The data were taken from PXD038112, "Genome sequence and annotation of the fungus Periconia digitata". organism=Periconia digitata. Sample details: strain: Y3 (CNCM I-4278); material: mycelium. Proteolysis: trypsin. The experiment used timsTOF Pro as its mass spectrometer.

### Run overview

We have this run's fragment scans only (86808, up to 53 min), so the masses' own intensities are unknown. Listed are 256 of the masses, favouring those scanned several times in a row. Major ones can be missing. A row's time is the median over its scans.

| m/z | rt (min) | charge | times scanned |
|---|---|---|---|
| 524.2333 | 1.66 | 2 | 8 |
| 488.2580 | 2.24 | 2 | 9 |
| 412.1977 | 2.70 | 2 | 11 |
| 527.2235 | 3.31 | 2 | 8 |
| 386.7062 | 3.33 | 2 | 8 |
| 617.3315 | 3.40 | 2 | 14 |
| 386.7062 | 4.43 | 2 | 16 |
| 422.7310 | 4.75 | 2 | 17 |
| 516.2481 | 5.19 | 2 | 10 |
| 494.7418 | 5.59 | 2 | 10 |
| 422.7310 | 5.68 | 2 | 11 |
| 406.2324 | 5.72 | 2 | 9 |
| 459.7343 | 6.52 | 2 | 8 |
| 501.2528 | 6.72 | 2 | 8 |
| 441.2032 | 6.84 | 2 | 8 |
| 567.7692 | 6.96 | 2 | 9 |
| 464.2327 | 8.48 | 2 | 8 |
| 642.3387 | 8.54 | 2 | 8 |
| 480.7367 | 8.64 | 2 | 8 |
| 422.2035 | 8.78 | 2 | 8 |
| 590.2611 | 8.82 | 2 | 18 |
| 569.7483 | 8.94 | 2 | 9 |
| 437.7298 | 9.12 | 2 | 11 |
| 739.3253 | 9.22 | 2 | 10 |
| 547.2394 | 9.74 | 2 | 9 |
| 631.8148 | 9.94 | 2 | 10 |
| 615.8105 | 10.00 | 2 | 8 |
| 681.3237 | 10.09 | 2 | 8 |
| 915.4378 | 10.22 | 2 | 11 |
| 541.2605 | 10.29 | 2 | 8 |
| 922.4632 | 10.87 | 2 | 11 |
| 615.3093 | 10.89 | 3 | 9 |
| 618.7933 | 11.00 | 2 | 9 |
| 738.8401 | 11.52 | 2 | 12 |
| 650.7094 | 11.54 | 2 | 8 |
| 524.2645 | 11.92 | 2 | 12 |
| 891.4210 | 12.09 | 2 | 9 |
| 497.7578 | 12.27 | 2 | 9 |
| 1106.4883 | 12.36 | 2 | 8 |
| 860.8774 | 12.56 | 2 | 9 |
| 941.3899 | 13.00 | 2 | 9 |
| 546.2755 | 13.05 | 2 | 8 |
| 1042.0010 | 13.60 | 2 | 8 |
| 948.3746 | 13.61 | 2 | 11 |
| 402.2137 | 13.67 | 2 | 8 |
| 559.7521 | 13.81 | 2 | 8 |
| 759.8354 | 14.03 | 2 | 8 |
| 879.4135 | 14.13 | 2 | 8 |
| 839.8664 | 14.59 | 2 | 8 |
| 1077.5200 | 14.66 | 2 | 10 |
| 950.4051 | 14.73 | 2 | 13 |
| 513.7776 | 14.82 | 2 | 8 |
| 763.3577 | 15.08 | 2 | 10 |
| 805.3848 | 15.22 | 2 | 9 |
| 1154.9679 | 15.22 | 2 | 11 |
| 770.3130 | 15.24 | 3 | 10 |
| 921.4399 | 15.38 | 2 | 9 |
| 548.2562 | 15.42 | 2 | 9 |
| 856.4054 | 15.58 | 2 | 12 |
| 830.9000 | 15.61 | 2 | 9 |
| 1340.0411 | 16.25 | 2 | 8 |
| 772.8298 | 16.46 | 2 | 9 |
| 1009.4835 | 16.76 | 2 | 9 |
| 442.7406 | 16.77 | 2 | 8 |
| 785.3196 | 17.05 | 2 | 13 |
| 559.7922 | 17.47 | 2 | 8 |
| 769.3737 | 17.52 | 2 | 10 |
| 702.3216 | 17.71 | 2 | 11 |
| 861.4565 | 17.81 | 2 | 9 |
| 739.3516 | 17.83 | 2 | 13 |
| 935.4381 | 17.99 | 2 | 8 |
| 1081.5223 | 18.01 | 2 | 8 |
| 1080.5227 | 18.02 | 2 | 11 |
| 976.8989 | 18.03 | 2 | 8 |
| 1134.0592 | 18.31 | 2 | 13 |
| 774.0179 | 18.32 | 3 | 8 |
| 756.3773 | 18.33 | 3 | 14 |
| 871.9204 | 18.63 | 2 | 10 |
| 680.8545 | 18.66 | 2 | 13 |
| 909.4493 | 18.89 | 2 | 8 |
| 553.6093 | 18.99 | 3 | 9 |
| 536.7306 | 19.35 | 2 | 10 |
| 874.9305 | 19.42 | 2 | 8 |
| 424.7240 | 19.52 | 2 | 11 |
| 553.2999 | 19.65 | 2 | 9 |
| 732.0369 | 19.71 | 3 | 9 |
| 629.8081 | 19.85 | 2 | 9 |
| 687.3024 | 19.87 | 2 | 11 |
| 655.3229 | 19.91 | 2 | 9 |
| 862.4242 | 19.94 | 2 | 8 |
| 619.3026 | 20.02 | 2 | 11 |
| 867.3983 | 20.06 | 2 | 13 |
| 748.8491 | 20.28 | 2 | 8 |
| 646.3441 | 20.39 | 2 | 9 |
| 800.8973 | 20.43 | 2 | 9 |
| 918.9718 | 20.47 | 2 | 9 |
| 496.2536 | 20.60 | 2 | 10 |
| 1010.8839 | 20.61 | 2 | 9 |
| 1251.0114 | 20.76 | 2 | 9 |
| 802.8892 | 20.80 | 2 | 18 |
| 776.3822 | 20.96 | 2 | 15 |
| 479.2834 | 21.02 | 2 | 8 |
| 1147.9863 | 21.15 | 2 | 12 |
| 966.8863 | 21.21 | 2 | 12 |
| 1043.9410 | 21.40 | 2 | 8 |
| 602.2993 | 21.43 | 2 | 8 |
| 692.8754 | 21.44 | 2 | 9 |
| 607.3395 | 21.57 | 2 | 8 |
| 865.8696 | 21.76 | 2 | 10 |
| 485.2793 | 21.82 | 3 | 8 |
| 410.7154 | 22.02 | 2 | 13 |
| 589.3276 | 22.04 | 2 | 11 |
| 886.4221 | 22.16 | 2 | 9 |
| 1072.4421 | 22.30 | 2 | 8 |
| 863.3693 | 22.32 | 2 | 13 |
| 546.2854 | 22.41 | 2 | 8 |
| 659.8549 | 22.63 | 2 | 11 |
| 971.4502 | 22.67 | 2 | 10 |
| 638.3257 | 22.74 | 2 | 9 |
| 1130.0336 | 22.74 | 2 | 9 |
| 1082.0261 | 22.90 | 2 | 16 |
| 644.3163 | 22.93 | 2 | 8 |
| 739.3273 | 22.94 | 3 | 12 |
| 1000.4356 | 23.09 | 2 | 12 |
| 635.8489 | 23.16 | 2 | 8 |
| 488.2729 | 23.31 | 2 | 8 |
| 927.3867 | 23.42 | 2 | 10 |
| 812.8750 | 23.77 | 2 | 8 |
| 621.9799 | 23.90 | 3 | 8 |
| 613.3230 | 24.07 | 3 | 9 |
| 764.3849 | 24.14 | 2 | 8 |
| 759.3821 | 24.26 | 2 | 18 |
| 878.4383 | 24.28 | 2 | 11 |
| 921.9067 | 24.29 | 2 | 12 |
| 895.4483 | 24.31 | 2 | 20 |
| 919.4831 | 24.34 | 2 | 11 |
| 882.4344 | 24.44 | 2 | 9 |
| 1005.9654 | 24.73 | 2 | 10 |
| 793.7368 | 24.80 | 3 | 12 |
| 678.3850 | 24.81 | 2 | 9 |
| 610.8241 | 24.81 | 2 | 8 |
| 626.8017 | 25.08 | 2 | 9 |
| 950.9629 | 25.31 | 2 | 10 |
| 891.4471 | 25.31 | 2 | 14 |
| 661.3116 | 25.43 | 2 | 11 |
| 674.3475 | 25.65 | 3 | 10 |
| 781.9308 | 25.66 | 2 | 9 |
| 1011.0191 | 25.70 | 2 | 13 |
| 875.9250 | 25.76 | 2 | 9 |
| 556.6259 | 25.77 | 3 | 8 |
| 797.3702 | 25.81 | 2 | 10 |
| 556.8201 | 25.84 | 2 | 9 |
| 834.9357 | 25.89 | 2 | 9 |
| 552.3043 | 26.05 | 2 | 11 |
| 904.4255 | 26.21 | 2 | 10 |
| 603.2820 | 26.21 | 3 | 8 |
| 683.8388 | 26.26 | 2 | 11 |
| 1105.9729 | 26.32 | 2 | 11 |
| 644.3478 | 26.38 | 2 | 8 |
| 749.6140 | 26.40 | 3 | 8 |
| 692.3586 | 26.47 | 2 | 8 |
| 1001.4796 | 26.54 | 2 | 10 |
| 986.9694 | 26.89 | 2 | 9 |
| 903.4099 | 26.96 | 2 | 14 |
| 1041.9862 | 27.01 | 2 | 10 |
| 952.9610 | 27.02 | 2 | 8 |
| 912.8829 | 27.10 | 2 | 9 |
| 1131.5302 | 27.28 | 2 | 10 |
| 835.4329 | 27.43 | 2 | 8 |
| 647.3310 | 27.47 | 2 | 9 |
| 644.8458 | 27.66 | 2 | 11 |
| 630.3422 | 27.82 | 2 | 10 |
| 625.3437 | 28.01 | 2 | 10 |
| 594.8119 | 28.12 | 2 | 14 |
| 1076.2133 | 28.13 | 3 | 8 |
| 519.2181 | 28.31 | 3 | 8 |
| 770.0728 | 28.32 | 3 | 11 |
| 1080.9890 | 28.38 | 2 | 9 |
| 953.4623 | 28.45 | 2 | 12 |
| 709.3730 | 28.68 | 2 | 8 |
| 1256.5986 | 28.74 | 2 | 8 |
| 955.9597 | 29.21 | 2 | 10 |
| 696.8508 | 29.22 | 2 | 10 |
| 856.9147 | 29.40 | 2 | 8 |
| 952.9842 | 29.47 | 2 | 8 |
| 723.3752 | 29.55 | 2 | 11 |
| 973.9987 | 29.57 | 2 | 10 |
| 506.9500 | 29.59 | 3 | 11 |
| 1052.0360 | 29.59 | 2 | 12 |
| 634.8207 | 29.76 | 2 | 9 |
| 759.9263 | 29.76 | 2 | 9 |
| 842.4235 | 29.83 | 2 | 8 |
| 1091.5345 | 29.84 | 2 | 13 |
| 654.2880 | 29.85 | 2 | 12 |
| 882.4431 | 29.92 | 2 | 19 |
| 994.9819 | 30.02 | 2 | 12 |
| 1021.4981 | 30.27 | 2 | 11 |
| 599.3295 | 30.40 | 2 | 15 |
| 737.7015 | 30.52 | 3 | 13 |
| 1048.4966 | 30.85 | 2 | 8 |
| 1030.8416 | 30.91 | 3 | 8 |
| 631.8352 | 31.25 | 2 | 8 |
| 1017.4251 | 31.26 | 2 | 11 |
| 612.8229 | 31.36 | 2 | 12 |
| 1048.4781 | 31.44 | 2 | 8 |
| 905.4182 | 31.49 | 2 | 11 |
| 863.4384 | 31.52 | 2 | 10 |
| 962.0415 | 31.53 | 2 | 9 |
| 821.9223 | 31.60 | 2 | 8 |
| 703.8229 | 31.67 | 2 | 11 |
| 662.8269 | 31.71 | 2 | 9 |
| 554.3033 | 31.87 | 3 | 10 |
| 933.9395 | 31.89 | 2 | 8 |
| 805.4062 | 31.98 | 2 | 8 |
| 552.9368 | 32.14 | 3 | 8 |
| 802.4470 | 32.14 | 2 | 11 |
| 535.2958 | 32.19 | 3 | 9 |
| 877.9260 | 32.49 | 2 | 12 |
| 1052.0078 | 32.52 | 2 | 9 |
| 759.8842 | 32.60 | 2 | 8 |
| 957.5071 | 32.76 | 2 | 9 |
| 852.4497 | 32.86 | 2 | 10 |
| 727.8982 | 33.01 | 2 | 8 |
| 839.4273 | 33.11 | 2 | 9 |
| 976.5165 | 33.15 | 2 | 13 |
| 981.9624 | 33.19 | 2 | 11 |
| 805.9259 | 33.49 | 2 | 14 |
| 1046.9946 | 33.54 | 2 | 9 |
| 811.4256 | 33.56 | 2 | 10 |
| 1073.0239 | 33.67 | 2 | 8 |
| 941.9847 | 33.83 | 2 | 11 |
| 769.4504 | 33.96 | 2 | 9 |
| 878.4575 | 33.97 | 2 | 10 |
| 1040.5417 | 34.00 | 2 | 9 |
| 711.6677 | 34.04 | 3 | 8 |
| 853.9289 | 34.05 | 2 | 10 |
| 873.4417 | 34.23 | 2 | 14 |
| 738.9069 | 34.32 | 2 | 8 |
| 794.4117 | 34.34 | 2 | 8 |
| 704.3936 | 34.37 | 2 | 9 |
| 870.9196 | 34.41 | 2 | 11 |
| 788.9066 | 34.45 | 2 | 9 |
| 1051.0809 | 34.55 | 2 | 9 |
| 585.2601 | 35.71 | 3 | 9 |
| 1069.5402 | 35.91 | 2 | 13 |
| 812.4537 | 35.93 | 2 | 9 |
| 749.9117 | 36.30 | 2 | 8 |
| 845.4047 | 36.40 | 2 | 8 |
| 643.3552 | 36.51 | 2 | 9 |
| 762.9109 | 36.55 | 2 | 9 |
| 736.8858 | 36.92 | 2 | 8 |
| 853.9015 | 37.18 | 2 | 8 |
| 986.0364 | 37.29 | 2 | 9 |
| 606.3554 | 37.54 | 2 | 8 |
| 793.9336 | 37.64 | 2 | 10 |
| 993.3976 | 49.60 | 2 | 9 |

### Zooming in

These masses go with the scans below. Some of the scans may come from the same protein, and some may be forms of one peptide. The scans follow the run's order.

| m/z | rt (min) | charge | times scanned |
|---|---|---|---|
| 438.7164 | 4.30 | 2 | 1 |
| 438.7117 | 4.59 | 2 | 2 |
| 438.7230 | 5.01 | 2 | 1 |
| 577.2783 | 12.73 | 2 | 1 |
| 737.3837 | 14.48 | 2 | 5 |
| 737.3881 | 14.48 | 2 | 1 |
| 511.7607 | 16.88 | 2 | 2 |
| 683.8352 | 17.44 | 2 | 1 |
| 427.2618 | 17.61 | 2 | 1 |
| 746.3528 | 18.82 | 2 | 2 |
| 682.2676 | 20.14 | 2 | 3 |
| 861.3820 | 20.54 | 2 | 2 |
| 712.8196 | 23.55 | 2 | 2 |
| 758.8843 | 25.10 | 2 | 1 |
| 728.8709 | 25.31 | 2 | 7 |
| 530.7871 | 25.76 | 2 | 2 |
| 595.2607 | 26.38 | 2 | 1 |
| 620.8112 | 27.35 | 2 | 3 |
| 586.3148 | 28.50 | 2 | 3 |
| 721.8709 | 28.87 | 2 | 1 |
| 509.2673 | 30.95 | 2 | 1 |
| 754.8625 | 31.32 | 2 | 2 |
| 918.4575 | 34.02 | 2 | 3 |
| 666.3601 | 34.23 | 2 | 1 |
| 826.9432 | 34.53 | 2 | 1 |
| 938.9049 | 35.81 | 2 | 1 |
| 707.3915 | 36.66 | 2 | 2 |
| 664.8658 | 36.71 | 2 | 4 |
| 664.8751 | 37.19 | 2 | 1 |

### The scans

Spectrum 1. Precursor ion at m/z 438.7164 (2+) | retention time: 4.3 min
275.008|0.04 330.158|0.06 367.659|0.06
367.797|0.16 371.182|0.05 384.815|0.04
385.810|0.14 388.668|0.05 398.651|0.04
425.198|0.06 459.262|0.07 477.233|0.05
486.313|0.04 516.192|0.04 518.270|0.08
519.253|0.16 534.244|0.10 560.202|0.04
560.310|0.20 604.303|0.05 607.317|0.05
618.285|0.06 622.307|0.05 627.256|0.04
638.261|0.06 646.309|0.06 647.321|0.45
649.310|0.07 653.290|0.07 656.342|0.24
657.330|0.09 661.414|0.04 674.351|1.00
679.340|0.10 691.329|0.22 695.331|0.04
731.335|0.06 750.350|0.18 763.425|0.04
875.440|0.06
Best candidate: AMNTLNGR (prob. 0.75); or none of these (prob. 0.25)
From: RRM domain-containing protein (PDIGIT_LOCUS5729, A0A9W4UC89), if the peptide is right
Labelled peaks: [(674.351, "y6+"), (656.342, "y6-H2O+"), (560.310, "y5+"), (657.330, "y6-NH3+"), (459.262, "y4+")]

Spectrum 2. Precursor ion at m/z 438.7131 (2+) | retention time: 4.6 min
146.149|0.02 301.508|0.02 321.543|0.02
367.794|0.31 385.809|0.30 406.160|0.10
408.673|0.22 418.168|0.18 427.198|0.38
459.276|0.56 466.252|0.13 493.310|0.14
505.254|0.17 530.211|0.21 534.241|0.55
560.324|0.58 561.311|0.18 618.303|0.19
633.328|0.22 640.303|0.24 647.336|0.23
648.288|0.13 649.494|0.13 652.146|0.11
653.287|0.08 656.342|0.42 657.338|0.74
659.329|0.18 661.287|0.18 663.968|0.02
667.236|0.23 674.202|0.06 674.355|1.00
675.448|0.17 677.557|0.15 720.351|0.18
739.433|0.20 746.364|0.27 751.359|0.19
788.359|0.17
Best candidate: AMNTLNGR (prob. 0.35); or none of these (prob. 0.65)
From: RRM domain-containing protein (PDIGIT_LOCUS5729, A0A9W4UC89), if the peptide is right
Labelled peaks: [(674.355, "y6+"), (657.338, "y6-NH3+"), (560.324, "y5+"), (459.276, "y4+"), (656.342, "y6-H2O+"), (418.168, "b4+"), (788.359, "y7-NH3+")]

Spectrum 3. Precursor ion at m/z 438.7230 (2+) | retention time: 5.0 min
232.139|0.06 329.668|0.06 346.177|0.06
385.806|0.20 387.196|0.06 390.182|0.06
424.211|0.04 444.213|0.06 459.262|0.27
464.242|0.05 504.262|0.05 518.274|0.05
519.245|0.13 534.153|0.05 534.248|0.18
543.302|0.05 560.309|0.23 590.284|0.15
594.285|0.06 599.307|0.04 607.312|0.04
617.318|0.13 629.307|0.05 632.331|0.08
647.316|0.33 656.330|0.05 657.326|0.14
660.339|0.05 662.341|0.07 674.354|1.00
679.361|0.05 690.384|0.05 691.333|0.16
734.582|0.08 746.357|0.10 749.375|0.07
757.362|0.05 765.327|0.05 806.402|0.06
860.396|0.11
Best candidate: AMNTLNGR (prob. 0.90)
From: RRM domain-containing protein (PDIGIT_LOCUS5729, A0A9W4UC89)
Labelled peaks: [(674.354, "y6+"), (459.262, "y4+"), (560.309, "y5+"), (657.326, "y6-NH3+"), (232.139, "y2+"), (346.177, "y3+"), (656.330, "y6-H2O+")]

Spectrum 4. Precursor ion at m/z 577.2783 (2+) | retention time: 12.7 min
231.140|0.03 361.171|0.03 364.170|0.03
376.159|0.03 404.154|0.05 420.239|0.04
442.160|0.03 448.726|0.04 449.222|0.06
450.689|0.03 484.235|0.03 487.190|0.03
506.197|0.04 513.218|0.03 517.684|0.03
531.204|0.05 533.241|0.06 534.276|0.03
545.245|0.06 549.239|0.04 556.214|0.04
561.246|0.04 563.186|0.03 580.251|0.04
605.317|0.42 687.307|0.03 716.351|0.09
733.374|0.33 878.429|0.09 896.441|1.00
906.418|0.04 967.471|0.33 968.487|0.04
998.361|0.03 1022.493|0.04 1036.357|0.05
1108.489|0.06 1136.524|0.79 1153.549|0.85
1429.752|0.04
Best candidate: WAYQANTTAK (prob. 0.99)
From: RRM domain-containing protein (PDIGIT_LOCUS5729, A0A9W4UC89)
Labelled peaks: [(896.441, "y8+"), (1153.549, "p+"), (605.317, "y6+"), (967.471, "y9+"), (733.374, "y7+"), (716.351, "y7-NH3+"), (878.429, "y8-H2O+"), (448.726, "y8++"), (549.239, "b4+"), (420.239, "y4+"), (534.276, "y5+"), (484.235, "y9++")]

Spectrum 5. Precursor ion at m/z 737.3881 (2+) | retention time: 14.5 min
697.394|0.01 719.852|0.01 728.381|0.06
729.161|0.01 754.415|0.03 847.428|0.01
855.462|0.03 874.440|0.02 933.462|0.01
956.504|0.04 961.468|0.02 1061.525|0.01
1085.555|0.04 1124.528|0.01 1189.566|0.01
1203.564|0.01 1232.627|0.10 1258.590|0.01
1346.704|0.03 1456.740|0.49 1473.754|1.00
Best candidate: QIFETTGHVQSVK (prob. 0.99)
From: RRM domain-containing protein (PDIGIT_LOCUS5729, A0A9W4UC89)
Labelled peaks: [(1473.754, "p+"), (1232.627, "y11+"), (728.381, "p-H2O++"), (956.504, "y9+"), (1085.555, "y10+"), (754.415, "y7+"), (855.462, "y8+"), (1124.528, "b10-NH3+"), (697.394, "y6+")]

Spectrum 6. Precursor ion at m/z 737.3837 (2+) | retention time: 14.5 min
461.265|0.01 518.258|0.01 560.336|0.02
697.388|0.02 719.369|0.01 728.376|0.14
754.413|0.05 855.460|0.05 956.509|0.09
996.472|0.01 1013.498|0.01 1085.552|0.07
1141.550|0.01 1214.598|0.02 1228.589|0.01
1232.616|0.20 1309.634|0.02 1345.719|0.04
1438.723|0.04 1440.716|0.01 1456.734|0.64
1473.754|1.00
The same precursor as scan 5 and at about the same time. Shared peaks include that scan's y6+, y7+, y8+, y9+, y10+ and y11+.
Best candidate: QIFETTGHVQSVK (prob. 0.99)
From: RRM domain-containing protein (PDIGIT_LOCUS5729, A0A9W4UC89)
Labelled peaks: [(1473.754, "p+"), (1232.616, "y11+"), (728.376, "p-H2O++"), (956.509, "y9+"), (1085.552, "y10+"), (855.460, "y8+"), (754.413, "y7+"), (1345.719, "y12+"), (697.388, "y6+"), (560.336, "y5+"), (1309.634, "b12-H2O+"), (1214.598, "y11-H2O+"), (461.265, "y4+"), (1228.589, "b11+"), (518.258, "b4+"), (1141.550, "b10+"), (1013.498, "b9+"), (996.472, "b9-NH3+")]

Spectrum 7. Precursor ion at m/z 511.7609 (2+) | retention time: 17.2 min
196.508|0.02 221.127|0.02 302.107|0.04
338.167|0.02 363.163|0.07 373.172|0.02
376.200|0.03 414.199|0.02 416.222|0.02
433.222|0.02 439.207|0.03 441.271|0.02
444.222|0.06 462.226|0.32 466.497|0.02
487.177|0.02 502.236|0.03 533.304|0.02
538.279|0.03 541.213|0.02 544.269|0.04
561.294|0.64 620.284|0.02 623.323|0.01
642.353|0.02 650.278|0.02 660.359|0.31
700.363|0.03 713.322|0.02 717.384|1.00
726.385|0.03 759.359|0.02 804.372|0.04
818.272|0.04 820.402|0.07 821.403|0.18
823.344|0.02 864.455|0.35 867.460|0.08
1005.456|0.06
Best candidate: GTFGVVSEAR (prob. 0.99)
From: RRM domain-containing protein (PDIGIT_LOCUS5729, A0A9W4UC89)
Labelled peaks: [(717.384, "y7+"), (561.294, "b6+"), (864.455, "y8+"), (462.226, "b5+"), (660.359, "y6+"), (363.163, "b4+"), (444.222, "b5-H2O+"), (544.269, "y5-NH3+"), (700.363, "y7-NH3+"), (533.304, "a6+"), (759.359, "b8-H2O+"), (642.353, "y6-H2O+")]

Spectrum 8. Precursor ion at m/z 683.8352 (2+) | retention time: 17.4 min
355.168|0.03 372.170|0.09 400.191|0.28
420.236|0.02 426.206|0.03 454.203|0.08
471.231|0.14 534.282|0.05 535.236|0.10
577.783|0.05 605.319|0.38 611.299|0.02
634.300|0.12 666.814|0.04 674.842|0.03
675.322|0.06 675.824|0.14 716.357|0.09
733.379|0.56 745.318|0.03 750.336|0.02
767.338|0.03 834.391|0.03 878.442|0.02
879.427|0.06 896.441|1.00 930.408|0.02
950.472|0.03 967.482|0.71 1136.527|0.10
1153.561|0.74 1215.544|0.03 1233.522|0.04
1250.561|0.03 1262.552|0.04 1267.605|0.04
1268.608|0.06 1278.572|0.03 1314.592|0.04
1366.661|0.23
Compared with scan 4, the neutral mass is about 213.11 Da heavier. Recurring here: that scan's y4+, y5+, y6+, y7+, y8+ and y9+.
Best candidate: VNWAYQANTTAK (prob. 0.99)
From: RRM domain-containing protein (PDIGIT_LOCUS5729, A0A9W4UC89)
Labelled peaks: [(896.441, "y8+"), (1153.561, "y10+"), (967.482, "y9+"), (733.379, "y7+"), (605.319, "y6+"), (400.191, "b3+"), (1366.661, "p+"), (471.231, "b4+"), (634.300, "b5+"), (1136.527, "y10-NH3+"), (716.357, "y7-NH3+"), (454.203, "b4-NH3+"), (879.427, "y8-NH3+"), (675.322, "p-NH3++"), (534.282, "y5+"), (1267.605, "y11+"), (1250.561, "y11-NH3+"), (674.842, "p-H2O++"), (745.318, "b6-NH3+"), (950.472, "y9-NH3+"), (420.236, "y4+"), (930.408, "b8-NH3+"), (878.442, "y8-H2O+")]

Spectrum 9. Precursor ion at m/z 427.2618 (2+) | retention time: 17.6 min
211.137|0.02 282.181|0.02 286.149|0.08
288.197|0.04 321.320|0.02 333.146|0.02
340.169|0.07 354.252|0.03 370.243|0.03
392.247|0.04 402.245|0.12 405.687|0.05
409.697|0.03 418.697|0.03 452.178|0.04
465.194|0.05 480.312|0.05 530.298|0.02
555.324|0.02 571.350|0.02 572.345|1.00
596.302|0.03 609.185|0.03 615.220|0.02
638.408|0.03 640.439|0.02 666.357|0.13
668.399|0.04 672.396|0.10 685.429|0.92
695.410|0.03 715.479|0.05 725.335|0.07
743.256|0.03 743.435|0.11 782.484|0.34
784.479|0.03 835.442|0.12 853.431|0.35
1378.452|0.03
Best candidate: APLGLVQR (prob. 0.95)
From: DUF7053 domain-containing protein (PDIGIT_LOCUS6203, A0A9W4UEC0)
Labelled peaks: [(572.345, "y5+"), (685.429, "y6+"), (782.484, "y7+"), (402.245, "y3+"), (286.149, "y2-NH3+"), (480.312, "int. PLGLV"), (668.399, "y6-NH3+"), (555.324, "y5-NH3+"), (282.181, "b3+")]

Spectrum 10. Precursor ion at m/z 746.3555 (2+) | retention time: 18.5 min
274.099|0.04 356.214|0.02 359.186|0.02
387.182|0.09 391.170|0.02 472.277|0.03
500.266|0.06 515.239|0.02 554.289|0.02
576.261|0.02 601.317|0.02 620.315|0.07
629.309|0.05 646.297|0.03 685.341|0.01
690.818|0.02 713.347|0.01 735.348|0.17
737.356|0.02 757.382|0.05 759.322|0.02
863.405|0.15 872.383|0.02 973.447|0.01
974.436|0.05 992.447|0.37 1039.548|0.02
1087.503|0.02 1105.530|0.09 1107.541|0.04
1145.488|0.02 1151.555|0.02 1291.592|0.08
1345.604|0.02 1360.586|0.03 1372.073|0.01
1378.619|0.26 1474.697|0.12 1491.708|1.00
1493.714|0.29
Best candidate: ISGEIEQDTSDGLK (prob. 0.99)
From: Uncharacterized protein (PDIGIT_LOCUS6640, A0A9W4UC34)
Labelled peaks: [(1491.708, "p+"), (992.447, "y9+"), (1378.619, "y13+"), (735.348, "y7+"), (863.405, "y8+"), (1105.530, "y10+"), (387.182, "b4+"), (1291.592, "y12+"), (620.315, "y6+"), (500.266, "b5+"), (757.382, "b7+"), (629.309, "b6+"), (974.436, "y9-H2O+"), (274.099, "int. SGE"), (646.297, "y12++"), (472.277, "a5+"), (1360.586, "y13-H2O+"), (737.356, "p-H2O++"), (1087.503, "y10-H2O+"), (601.317, "a6+"), (1345.604, "b13+"), (872.383, "b8+"), (973.447, "b9+")]

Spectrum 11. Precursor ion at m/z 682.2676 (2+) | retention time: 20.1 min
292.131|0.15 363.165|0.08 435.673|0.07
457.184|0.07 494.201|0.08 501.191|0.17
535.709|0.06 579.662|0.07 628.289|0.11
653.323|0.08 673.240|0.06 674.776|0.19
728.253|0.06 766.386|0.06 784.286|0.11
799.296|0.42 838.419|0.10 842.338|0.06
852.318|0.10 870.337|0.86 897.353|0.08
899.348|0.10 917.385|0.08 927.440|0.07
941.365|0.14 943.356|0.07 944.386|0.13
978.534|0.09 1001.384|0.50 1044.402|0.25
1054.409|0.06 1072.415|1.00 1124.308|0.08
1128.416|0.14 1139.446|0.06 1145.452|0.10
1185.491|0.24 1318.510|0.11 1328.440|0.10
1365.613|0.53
Best candidate: MDTHENAAMAIC(+57.02) (prob. 0.99)
From: RRM domain-containing protein (PDIGIT_LOCUS5729, A0A9W4UC89)
Labelled peaks: [(1072.415, "b10+"), (870.337, "b8+"), (1001.384, "b9+"), (799.296, "b7+"), (1185.491, "b11+"), (501.191, "b9++"), (292.131, "y2+"), (852.318, "b8-H2O+"), (494.201, "y4+"), (363.165, "y3+"), (435.673, "b8++"), (728.253, "b6+"), (1054.409, "b10-H2O+"), (842.338, "a8+")]

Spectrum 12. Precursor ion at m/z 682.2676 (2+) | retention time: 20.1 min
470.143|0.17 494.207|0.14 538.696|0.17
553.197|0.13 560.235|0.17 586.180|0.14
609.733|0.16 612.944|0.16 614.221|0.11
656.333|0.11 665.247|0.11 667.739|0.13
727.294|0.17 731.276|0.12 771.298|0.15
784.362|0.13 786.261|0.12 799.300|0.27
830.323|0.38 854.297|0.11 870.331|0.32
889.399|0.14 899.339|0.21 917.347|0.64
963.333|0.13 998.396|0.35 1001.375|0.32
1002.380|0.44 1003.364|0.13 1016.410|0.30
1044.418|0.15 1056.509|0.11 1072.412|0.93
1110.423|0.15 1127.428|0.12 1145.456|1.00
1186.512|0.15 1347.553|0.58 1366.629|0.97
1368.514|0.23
Same precursor as scan 11 and at about the same time. Shared peaks include that scan's b7+, b8+, b9+, b10+ and y4+.
Best candidate: MDTHENAAMAIC(+57.02) (prob. 0.99)
From: RRM domain-containing protein (PDIGIT_LOCUS5729, A0A9W4UC89)
Labelled peaks: [(1072.412, "b10+"), (870.331, "b8+"), (1001.375, "b9+"), (799.300, "b7+"), (1044.418, "a10+"), (494.207, "y4+"), (614.221, "b5+")]

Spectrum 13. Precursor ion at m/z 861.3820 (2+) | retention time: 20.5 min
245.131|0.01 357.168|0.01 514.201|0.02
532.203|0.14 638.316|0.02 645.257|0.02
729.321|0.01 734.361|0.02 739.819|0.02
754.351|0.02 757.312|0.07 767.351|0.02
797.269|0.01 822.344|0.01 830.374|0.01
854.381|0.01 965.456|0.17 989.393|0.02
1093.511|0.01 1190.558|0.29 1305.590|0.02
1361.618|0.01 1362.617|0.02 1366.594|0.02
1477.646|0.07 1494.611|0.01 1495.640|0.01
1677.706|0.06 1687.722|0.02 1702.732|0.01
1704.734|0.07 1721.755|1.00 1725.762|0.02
Best candidate: MIDGDPQPTENETFK (prob. 0.99)
From: Uncharacterized protein (PDIGIT_LOCUS6640, A0A9W4UC34)
Labelled peaks: [(1721.755, "p+"), (1190.558, "y10+"), (965.456, "y8+"), (532.203, "b5+"), (1477.646, "y13+"), (757.312, "b7+"), (767.351, "y6+"), (1305.590, "y11+"), (638.316, "y5+"), (514.201, "b5-H2O+"), (1362.617, "y12+"), (245.131, "b2+"), (1093.511, "y9+"), (854.381, "b8+"), (729.321, "a7+")]

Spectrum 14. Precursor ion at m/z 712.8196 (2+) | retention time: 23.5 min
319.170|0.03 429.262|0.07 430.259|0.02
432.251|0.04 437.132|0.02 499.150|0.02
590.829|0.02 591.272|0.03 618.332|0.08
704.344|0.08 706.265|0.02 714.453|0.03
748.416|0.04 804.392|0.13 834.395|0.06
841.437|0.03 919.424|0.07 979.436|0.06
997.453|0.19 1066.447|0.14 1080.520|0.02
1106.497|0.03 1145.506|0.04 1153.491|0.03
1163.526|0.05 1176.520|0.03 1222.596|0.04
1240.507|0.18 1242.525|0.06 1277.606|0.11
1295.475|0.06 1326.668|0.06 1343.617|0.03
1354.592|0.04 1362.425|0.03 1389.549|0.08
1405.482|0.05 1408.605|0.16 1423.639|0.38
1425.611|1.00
Best candidate: ALSSM(+15.99)DGEWLGSR (prob. 0.99)
From: RRM domain-containing protein (PDIGIT_LOCUS5729, A0A9W4UC89)
Labelled peaks: [(1240.507, "y11+"), (1066.447, "y9+"), (804.392, "y7+"), (618.332, "y5+"), (919.424, "y8+"), (1163.526, "b11+"), (1145.506, "b11-H2O+"), (432.251, "y4+"), (1106.497, "b10+"), (319.170, "y3+"), (1153.491, "y10+"), (1176.520, "y11-CH4SO+"), (437.132, "int. SSM(+15.99)D")]

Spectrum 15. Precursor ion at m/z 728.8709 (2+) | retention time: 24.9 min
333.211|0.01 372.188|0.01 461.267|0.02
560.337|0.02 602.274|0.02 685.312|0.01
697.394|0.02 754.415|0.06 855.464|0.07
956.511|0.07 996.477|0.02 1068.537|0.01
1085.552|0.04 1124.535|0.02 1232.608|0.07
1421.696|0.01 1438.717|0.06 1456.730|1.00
Compared with scan 6, the neutral mass is about 17.03 Da lighter. Recurring here: that scan's y4+, y5+, y6+, y7+, y8+, y9+, y10+ and y11+. Shifted by that mass: that scan's b9+ to 996.477, b10+ to 1124.535.
Best candidate: (-17.03)-QIFETTGHVQSVK (prob. 0.99)
From: RRM domain-containing protein (PDIGIT_LOCUS5729, A0A9W4UC89)
Labelled peaks: [(1456.730, "p+"), (1232.608, "y11+"), (855.464, "y8+"), (956.511, "y9+"), (754.415, "y7+"), (1085.552, "y10+"), (602.274, "b5+"), (1124.535, "b10+"), (697.394, "y6+"), (996.477, "b9+"), (560.337, "y5+"), (461.267, "y4+"), (1068.537, "y10-NH3+"), (685.312, "b6-H2O+"), (372.188, "b3+"), (333.211, "y3+")]

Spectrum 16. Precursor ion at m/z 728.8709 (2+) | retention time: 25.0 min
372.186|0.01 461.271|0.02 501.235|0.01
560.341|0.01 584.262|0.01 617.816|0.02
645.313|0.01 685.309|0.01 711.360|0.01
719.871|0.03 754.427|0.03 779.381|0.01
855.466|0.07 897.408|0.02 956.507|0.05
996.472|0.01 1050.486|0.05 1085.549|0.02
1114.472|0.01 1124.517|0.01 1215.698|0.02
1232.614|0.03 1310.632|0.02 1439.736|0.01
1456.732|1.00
The same precursor as scan 15 and at about the same time. Recurring here: that scan's b10+, y4+, y5+, y7+, y8+, y9+, y10+ and y11+.
Best candidate: (-17.03)-QIFETTGHVQSVK (prob. 0.99)
From: RRM domain-containing protein (PDIGIT_LOCUS5729, A0A9W4UC89)
Labelled peaks: [(1456.732, "p+"), (855.466, "y8+"), (956.507, "y9+"), (754.427, "y7+"), (1232.614, "y11+"), (719.871, "p-H2O++"), (1085.549, "y10+"), (461.271, "y4+"), (1310.632, "b12+"), (897.408, "b8+"), (996.472, "b9+"), (501.235, "b4+"), (372.186, "b3+"), (1124.517, "b10+"), (685.309, "b6-H2O+"), (560.341, "y5+"), (584.262, "b5-H2O+")]

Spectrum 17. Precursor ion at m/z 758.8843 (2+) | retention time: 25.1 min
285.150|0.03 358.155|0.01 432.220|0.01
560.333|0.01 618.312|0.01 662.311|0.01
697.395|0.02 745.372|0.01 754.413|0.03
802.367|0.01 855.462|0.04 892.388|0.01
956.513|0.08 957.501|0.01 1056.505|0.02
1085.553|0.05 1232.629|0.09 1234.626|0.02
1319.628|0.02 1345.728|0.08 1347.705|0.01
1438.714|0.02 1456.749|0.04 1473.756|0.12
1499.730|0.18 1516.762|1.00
Relative to scan 5, the neutral mass is about 42.99 Da heavier. The peaks in common include that scan's y6+, y7+, y8+, y9+, y10+ and y11+.
Best candidate: (+43.01)-QIFETTGHVQSVK (prob. 0.85); or none of these (prob. 0.15)
From: RRM domain-containing protein (PDIGIT_LOCUS5729, A0A9W4UC89)
Labelled peaks: [(1516.762, "p+"), (1232.629, "y11+"), (956.513, "y9+"), (1085.553, "y10+"), (855.462, "y8+"), (754.413, "y7+"), (285.150, "b2+"), (1056.505, "b9+"), (697.395, "y6+"), (560.333, "y5+"), (662.311, "b5+"), (802.367, "b7-H2O+"), (432.220, "b3+")]

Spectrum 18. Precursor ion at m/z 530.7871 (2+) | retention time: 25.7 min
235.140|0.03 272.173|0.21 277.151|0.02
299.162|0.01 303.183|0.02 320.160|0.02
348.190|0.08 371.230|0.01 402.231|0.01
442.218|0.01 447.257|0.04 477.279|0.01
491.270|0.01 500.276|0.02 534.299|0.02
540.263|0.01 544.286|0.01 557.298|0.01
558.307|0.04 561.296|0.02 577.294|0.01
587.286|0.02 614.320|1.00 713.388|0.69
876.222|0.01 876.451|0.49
Best candidate: ALYVGGLDPR (prob. 0.99)
From: RRM domain-containing protein (PDIGIT_LOCUS5729, A0A9W4UC89)
Labelled peaks: [(614.320, "y6+"), (713.388, "y7+"), (876.451, "y8+"), (272.173, "y2+"), (348.190, "b3+"), (447.257, "b4+"), (277.151, "int. LY"), (320.160, "int. YVG"), (561.296, "b6+"), (500.276, "y4+"), (557.298, "y5+"), (540.263, "y5-NH3+")]

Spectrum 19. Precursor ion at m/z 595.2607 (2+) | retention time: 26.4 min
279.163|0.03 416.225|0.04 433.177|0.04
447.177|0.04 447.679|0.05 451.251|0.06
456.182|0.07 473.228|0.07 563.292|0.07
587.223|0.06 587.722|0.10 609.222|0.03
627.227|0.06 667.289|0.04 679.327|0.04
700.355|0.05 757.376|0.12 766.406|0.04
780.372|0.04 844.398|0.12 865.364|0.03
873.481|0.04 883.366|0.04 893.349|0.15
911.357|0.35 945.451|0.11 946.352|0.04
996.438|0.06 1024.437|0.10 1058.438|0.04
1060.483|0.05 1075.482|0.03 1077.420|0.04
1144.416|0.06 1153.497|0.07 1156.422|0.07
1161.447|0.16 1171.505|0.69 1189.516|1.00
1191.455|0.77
Best candidate: EDTSGHFHIF (prob. 0.99)
From: RRM domain-containing protein (PDIGIT_LOCUS5729, A0A9W4UC89)
Labelled peaks: [(1189.516, "p+"), (911.357, "b8+"), (893.349, "b8-H2O+"), (757.376, "y6+"), (844.398, "y7+"), (945.451, "y8+"), (1024.437, "b9+"), (473.228, "y8++"), (456.182, "b8++"), (563.292, "y4+"), (996.438, "a9+"), (627.227, "b6+"), (700.355, "y5+"), (1060.483, "y9+"), (883.366, "a8+"), (447.177, "b8-H2O++"), (416.225, "y3+"), (609.222, "b6-H2O+")]

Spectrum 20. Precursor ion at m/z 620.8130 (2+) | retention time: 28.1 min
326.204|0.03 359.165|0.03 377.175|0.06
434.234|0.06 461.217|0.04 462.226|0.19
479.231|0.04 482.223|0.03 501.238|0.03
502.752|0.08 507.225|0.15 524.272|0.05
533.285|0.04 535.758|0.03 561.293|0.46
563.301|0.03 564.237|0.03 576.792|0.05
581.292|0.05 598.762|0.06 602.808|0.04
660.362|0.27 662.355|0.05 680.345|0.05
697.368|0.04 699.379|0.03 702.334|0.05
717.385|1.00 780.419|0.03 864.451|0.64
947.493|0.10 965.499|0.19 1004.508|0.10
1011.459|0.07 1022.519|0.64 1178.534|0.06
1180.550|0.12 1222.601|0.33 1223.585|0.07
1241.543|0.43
Relative to scan 7, the neutral mass is about 218.10 Da heavier. Shared peaks include that scan's y6+, y7+ and y8+.
Best candidate: AFGTFGVVSEAR (prob. 0.99)
From: RRM domain-containing protein (PDIGIT_LOCUS5729, A0A9W4UC89)
Labelled peaks: [(717.385, "y7+"), (864.451, "y8+"), (1022.519, "y10+"), (561.293, "y5+"), (660.362, "y6+"), (965.499, "y9+"), (462.226, "y4+"), (947.493, "y9-H2O+"), (1004.508, "y10-H2O+"), (502.752, "y10-H2O++"), (377.175, "b4+"), (359.165, "b4-H2O+"), (699.379, "y7-H2O+")]

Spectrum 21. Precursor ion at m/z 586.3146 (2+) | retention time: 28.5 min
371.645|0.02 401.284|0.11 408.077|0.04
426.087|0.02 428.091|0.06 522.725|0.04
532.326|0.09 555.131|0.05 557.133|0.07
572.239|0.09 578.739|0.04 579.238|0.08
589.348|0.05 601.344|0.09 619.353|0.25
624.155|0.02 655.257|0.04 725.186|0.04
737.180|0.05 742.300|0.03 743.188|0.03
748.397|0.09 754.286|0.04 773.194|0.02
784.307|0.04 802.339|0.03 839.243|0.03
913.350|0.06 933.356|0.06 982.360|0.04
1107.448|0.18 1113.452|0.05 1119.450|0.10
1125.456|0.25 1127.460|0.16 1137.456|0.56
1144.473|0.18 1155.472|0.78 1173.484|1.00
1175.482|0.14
Best candidate: unassigned

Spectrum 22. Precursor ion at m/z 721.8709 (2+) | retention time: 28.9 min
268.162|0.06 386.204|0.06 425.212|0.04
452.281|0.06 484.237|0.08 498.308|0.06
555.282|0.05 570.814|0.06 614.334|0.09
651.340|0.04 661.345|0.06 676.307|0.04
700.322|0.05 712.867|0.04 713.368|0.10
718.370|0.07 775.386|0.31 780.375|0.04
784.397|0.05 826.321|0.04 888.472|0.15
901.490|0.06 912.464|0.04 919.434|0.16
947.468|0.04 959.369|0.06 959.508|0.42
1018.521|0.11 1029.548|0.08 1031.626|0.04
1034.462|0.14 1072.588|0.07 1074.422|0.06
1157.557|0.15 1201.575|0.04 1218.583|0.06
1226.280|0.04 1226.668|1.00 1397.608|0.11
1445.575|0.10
Best candidate: DTPGIAIGGLSGGEAK (prob. 0.90)
From: tRNA-guanine(15) transglycosylase-like domain-containing protein (PDIGIT_LOCUS10628, A0A9W4UJU8)
Labelled peaks: [(1226.668, "y14+"), (959.508, "y11+"), (775.386, "y9+"), (888.472, "y10+"), (713.368, "p-NH3++"), (484.237, "b5+"), (1072.588, "y12+"), (718.370, "y8+"), (268.162, "int. PGI"), (386.204, "y4-H2O+"), (661.345, "y7+"), (452.281, "int. PGIAI"), (555.282, "b6+"), (712.867, "p-H2O++")]

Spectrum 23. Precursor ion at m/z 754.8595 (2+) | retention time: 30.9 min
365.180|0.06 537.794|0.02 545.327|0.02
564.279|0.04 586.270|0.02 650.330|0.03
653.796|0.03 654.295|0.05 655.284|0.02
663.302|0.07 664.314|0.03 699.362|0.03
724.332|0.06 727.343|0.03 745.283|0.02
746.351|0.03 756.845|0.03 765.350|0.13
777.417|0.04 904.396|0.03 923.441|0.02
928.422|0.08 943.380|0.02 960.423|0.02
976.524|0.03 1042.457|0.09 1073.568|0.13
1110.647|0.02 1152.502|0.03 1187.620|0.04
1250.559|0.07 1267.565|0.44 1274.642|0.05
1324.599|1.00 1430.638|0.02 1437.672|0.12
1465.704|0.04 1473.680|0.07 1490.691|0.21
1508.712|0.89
Best candidate: YASNPAQLNIFDR (prob. 0.80); or none of these (prob. 0.20)
From: U-box domain-containing protein (PDIGIT_LOCUS11780, A0A9W4UMZ0), if the peptide is right
Labelled peaks: [(1073.568, "y9+"), (1274.642, "y11+"), (1187.620, "y10+"), (777.417, "y6+"), (746.351, "p-NH3++"), (976.524, "y8+"), (586.270, "b6-H2O+")]

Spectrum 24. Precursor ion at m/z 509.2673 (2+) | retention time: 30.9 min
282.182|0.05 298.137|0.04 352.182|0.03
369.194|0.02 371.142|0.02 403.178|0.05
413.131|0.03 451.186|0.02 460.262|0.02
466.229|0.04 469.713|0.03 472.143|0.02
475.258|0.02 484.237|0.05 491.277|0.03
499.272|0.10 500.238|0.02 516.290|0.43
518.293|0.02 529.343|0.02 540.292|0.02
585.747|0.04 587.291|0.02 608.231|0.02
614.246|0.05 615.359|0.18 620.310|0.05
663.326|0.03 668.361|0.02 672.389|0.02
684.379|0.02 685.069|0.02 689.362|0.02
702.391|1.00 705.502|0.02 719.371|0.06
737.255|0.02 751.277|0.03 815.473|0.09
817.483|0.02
Best candidate: DSISVPMLR (prob. 0.99)
From: Uncharacterized protein (PDIGIT_LOCUS6640, A0A9W4UC34)
Labelled peaks: [(702.391, "y6+"), (516.290, "y4+"), (615.359, "y5+"), (815.473, "y7+"), (403.178, "b4+"), (484.237, "b5-H2O+"), (298.137, "b3-H2O+"), (684.379, "y6-H2O+")]

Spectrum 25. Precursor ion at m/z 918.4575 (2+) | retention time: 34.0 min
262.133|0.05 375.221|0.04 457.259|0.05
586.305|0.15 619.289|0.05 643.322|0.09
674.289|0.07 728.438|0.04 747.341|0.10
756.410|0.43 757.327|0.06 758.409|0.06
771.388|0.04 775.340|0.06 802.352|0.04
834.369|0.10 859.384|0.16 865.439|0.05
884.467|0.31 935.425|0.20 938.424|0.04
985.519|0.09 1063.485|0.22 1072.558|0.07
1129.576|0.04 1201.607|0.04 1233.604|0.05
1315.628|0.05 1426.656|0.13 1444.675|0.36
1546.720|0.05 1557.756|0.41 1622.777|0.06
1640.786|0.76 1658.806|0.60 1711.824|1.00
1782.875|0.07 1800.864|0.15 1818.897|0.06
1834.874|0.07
Best candidate: no confident match

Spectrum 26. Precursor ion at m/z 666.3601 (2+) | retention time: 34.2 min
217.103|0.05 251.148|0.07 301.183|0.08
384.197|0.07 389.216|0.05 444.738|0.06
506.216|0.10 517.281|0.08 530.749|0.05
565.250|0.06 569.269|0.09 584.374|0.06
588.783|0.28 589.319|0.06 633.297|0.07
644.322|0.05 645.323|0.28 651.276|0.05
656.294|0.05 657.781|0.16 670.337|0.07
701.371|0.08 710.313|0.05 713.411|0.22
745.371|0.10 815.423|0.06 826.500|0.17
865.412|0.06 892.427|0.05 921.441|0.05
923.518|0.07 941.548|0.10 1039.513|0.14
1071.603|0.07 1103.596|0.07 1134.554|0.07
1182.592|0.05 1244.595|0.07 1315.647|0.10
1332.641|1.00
Best candidate: LDYNLEALVGPK (prob. 0.90)
From: U-box domain-containing protein (PDIGIT_LOCUS11780, A0A9W4UMZ0)
Labelled peaks: [(713.411, "y7+"), (826.500, "y8+"), (506.216, "b4+"), (301.183, "y3+"), (923.518, "y9-NH3+"), (1103.596, "y10+"), (584.374, "y6+")]

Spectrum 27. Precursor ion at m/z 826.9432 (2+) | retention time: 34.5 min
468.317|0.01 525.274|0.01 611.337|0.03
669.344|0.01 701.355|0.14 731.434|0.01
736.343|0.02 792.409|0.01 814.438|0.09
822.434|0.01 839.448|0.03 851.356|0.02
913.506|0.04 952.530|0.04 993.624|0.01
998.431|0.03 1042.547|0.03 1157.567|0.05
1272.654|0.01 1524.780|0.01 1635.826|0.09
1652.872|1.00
Best candidate: APLTIDEVIPNDSLR (prob. 0.90)
From: U-box domain-containing protein (PDIGIT_LOCUS11780, A0A9W4UMZ0)
Labelled peaks: [(1652.872, "p+"), (701.355, "y6+"), (814.438, "y7+"), (1157.567, "y10+"), (952.530, "b9+"), (913.506, "y8+"), (839.448, "b8+"), (1042.547, "y9+"), (611.337, "b6+"), (669.344, "int. PLTIDE")]

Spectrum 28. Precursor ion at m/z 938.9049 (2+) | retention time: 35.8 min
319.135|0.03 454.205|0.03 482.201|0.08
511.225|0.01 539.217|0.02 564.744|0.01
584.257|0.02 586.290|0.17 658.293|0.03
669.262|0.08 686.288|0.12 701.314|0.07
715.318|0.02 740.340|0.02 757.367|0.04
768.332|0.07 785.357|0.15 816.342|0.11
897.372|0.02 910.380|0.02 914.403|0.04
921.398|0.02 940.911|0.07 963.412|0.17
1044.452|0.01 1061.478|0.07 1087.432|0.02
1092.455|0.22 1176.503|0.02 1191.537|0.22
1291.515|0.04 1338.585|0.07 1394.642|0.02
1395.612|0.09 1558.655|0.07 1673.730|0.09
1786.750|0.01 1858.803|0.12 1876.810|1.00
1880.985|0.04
Best candidate: GFNYGFVEFDDPGAADR (prob. 0.99)
From: RRM domain-containing protein (PDIGIT_LOCUS5729, A0A9W4UC89)
Labelled peaks: [(1876.810, "p+"), (1191.537, "y11+"), (1092.455, "y10+"), (586.290, "y6+"), (963.412, "y9+"), (785.357, "b7+"), (686.288, "b6+"), (816.342, "y8+"), (1395.612, "y13+"), (669.262, "b6-NH3+"), (482.201, "b4+"), (1338.585, "y12+"), (1061.478, "b9+"), (701.314, "y7+"), (1558.655, "y14+"), (768.332, "b7-NH3+"), (757.367, "a7+"), (914.403, "b8+"), (1291.515, "b11+"), (319.135, "b3+"), (658.293, "a6+"), (454.205, "a4+"), (539.217, "b5+"), (897.372, "b8-NH3+"), (910.380, "y16++"), (1176.503, "b10+"), (1044.452, "b9-NH3+"), (511.225, "a5+")]

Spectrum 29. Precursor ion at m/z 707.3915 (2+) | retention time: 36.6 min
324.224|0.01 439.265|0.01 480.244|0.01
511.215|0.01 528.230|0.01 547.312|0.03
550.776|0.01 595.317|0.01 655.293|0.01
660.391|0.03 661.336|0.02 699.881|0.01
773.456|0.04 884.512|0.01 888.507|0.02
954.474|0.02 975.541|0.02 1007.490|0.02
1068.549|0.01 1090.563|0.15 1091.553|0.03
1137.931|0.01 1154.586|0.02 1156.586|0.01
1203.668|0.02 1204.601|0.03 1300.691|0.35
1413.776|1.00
Best candidate: LPIDSDLLAESLK (prob. 0.99)
From: Uncharacterized protein (PDIGIT_LOCUS6640, A0A9W4UC34)
Labelled peaks: [(1413.776, "p+"), (1300.691, "y12+"), (1090.563, "y10+"), (660.391, "y6+"), (547.312, "y5+"), (975.541, "y9+"), (888.507, "y8+"), (1203.668, "y11+"), (1154.586, "b11+"), (324.224, "b3+"), (528.230, "int. PIDSD")]

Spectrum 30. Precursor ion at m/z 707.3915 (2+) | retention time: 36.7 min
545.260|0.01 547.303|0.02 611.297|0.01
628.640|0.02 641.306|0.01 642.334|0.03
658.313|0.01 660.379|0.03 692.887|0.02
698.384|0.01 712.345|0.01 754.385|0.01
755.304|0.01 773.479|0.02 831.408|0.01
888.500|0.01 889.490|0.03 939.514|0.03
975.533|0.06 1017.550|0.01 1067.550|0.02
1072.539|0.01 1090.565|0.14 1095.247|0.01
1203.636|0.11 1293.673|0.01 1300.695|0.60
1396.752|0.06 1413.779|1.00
The same precursor as scan 29 and at about the same time. Shared peaks include scan 29's y5+, y6+, y8+, y9+, y10+ and y12+.
Best candidate: LPIDSDLLAESLK (prob. 0.99)
From: Uncharacterized protein (PDIGIT_LOCUS6640, A0A9W4UC34)
Labelled peaks: [(1413.779, "p+"), (1300.695, "y12+"), (1090.565, "y10+"), (1203.636, "y11+"), (975.533, "y9+"), (642.334, "y12-NH3++"), (660.379, "y6+"), (1067.550, "b10+"), (773.479, "y7+"), (547.303, "y5+"), (754.385, "b7+"), (641.306, "b6+"), (698.384, "p-H2O++"), (888.500, "y8+"), (1072.539, "y10-H2O+")]

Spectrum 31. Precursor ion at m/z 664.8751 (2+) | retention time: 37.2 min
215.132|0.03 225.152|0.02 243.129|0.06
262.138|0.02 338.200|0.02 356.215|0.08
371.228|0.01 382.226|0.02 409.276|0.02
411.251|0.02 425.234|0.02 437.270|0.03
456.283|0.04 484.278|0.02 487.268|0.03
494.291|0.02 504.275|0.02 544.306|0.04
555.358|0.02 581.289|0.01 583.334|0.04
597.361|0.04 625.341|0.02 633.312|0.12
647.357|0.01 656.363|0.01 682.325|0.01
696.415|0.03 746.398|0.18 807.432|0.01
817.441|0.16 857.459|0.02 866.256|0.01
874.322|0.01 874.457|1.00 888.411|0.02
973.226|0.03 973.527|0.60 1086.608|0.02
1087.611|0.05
Best candidate: ELLVGAIEELSR (prob. 0.99)
From: U-box domain-containing protein (PDIGIT_LOCUS11780, A0A9W4UMZ0)
Labelled peaks: [(874.457, "y8+"), (973.527, "y9+"), (746.398, "y6+"), (817.441, "y7+"), (633.312, "y5+"), (356.215, "b3+"), (243.129, "b2+"), (583.334, "b6+"), (437.270, "b4-H2O+"), (696.415, "b7+"), (487.268, "y9++"), (338.200, "b3-H2O+"), (494.291, "b5-H2O+"), (1086.608, "y10+"), (504.275, "y4+"), (656.363, "p-NH3++")]

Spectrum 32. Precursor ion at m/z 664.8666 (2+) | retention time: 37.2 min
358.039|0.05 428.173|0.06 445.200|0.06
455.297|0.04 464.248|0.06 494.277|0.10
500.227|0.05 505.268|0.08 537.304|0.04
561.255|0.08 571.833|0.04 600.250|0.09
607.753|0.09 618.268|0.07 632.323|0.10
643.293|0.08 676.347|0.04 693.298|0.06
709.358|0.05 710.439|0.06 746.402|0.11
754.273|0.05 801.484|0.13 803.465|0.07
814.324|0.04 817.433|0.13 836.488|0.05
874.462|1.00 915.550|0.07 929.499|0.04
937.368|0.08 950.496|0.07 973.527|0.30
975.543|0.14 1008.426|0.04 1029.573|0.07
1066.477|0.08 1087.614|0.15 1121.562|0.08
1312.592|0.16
The same precursor as scan 31 and at about the same time. Shared peaks include that scan's y6+, y7+, y8+ and y9+.
Best candidate: ELLVGAIEELSR (prob. 0.90)
From: U-box domain-containing protein (PDIGIT_LOCUS11780, A0A9W4UMZ0)
Labelled peaks: [(874.462, "y8+"), (973.527, "y9+"), (817.433, "y7+"), (746.402, "y6+")]

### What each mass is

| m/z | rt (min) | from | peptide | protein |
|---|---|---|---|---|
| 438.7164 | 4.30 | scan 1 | AMNTLNGR (uncertain) | RRM domain-containing protein (A0A9W4UC89), if the peptide is right |
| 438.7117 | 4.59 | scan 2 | AMNTLNGR (only a guess) | RRM domain-containing protein (A0A9W4UC89), if the peptide is right |
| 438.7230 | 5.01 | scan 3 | AMNTLNGR | RRM domain-containing protein (A0A9W4UC89) |
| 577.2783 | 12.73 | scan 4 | WAYQANTTAK | RRM domain-containing protein (A0A9W4UC89) |
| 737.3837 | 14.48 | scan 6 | QIFETTGHVQSVK | RRM domain-containing protein (A0A9W4UC89) |
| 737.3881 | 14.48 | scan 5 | QIFETTGHVQSVK | RRM domain-containing protein (A0A9W4UC89) |
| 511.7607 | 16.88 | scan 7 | GTFGVVSEAR | RRM domain-containing protein (A0A9W4UC89) |
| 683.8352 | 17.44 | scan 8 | VNWAYQANTTAK | RRM domain-containing protein (A0A9W4UC89) |
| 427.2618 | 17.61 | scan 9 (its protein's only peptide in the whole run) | APLGLVQR | DUF7053 domain-containing protein (A0A9W4UEC0) (rests on one peptide) |
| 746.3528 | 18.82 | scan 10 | ISGEIEQDTSDGLK | Uncharacterized protein (A0A9W4UC34) |
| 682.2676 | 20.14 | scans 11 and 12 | MDTHENAAMAIC(+57.02) | RRM domain-containing protein (A0A9W4UC89) |
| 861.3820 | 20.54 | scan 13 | MIDGDPQPTENETFK | Uncharacterized protein (A0A9W4UC34) |
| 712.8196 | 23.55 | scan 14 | ALSSM(+15.99)DGEWLGSR | RRM domain-containing protein (A0A9W4UC89) |
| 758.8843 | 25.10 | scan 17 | (+43.01)-QIFETTGHVQSVK | RRM domain-containing protein (A0A9W4UC89) |
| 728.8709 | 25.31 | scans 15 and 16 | (-17.03)-QIFETTGHVQSVK | RRM domain-containing protein (A0A9W4UC89) |
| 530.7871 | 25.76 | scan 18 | ALYVGGLDPR | RRM domain-containing protein (A0A9W4UC89) |
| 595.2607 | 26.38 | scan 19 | EDTSGHFHIF | RRM domain-containing protein (A0A9W4UC89) |
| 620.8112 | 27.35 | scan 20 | AFGTFGVVSEAR | RRM domain-containing protein (A0A9W4UC89) |
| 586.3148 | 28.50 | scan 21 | unknown | - |
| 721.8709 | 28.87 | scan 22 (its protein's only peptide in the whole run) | DTPGIAIGGLSGGEAK | tRNA-guanine(15) transglycosylase-like domain-containing protein (A0A9W4UJU8) (rests on one peptide) |
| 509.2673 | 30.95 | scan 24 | DSISVPMLR | Uncharacterized protein (A0A9W4UC34) |
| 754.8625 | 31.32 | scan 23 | YASNPAQLNIFDR (uncertain) | U-box domain-containing protein (A0A9W4UMZ0), if the peptide is right |
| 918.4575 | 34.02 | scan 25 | unknown | - |
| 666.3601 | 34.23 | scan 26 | LDYNLEALVGPK | U-box domain-containing protein (A0A9W4UMZ0) |
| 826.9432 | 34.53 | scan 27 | APLTIDEVIPNDSLR | U-box domain-containing protein (A0A9W4UMZ0) |
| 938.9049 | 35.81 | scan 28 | GFNYGFVEFDDPGAADR | RRM domain-containing protein (A0A9W4UC89) |
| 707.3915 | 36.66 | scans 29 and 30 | LPIDSDLLAESLK | Uncharacterized protein (A0A9W4UC34) |
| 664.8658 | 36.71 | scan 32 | ELLVGAIEELSR | U-box domain-containing protein (A0A9W4UMZ0) |
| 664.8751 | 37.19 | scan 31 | ELLVGAIEELSR | U-box domain-containing protein (A0A9W4UMZ0) |

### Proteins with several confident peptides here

- Scans 3, 4, 5, 6, 7, 8, 11, 12, 14, 15, 16, 17, 18, 19, 20 and 28: 11 peptides of RRM domain-containing protein (PDIGIT_LOCUS5729, A0A9W4UC89). These scans cover residues 86-95, 103-115, 126-150, 159-180, 196-207, 234-246 and 345-356 of its 483 residues. Scans 1 and 2 may belong here too.
- Scans 10, 13, 24, 29 and 30: 4 peptides of Uncharacterized protein (PDIGIT_LOCUS6640, A0A9W4UC34). These scans cover residues 24-36, 68-76, 199-213 and 218-231 of its 333 residues.
- Scans 26, 27, 31 and 32: 3 peptides of U-box domain-containing protein (PDIGIT_LOCUS11780, A0A9W4UMZ0). These scans cover residues 281-292, 871-882 and 1025-1039 of its 1066 residues. Scan 23 may belong here too.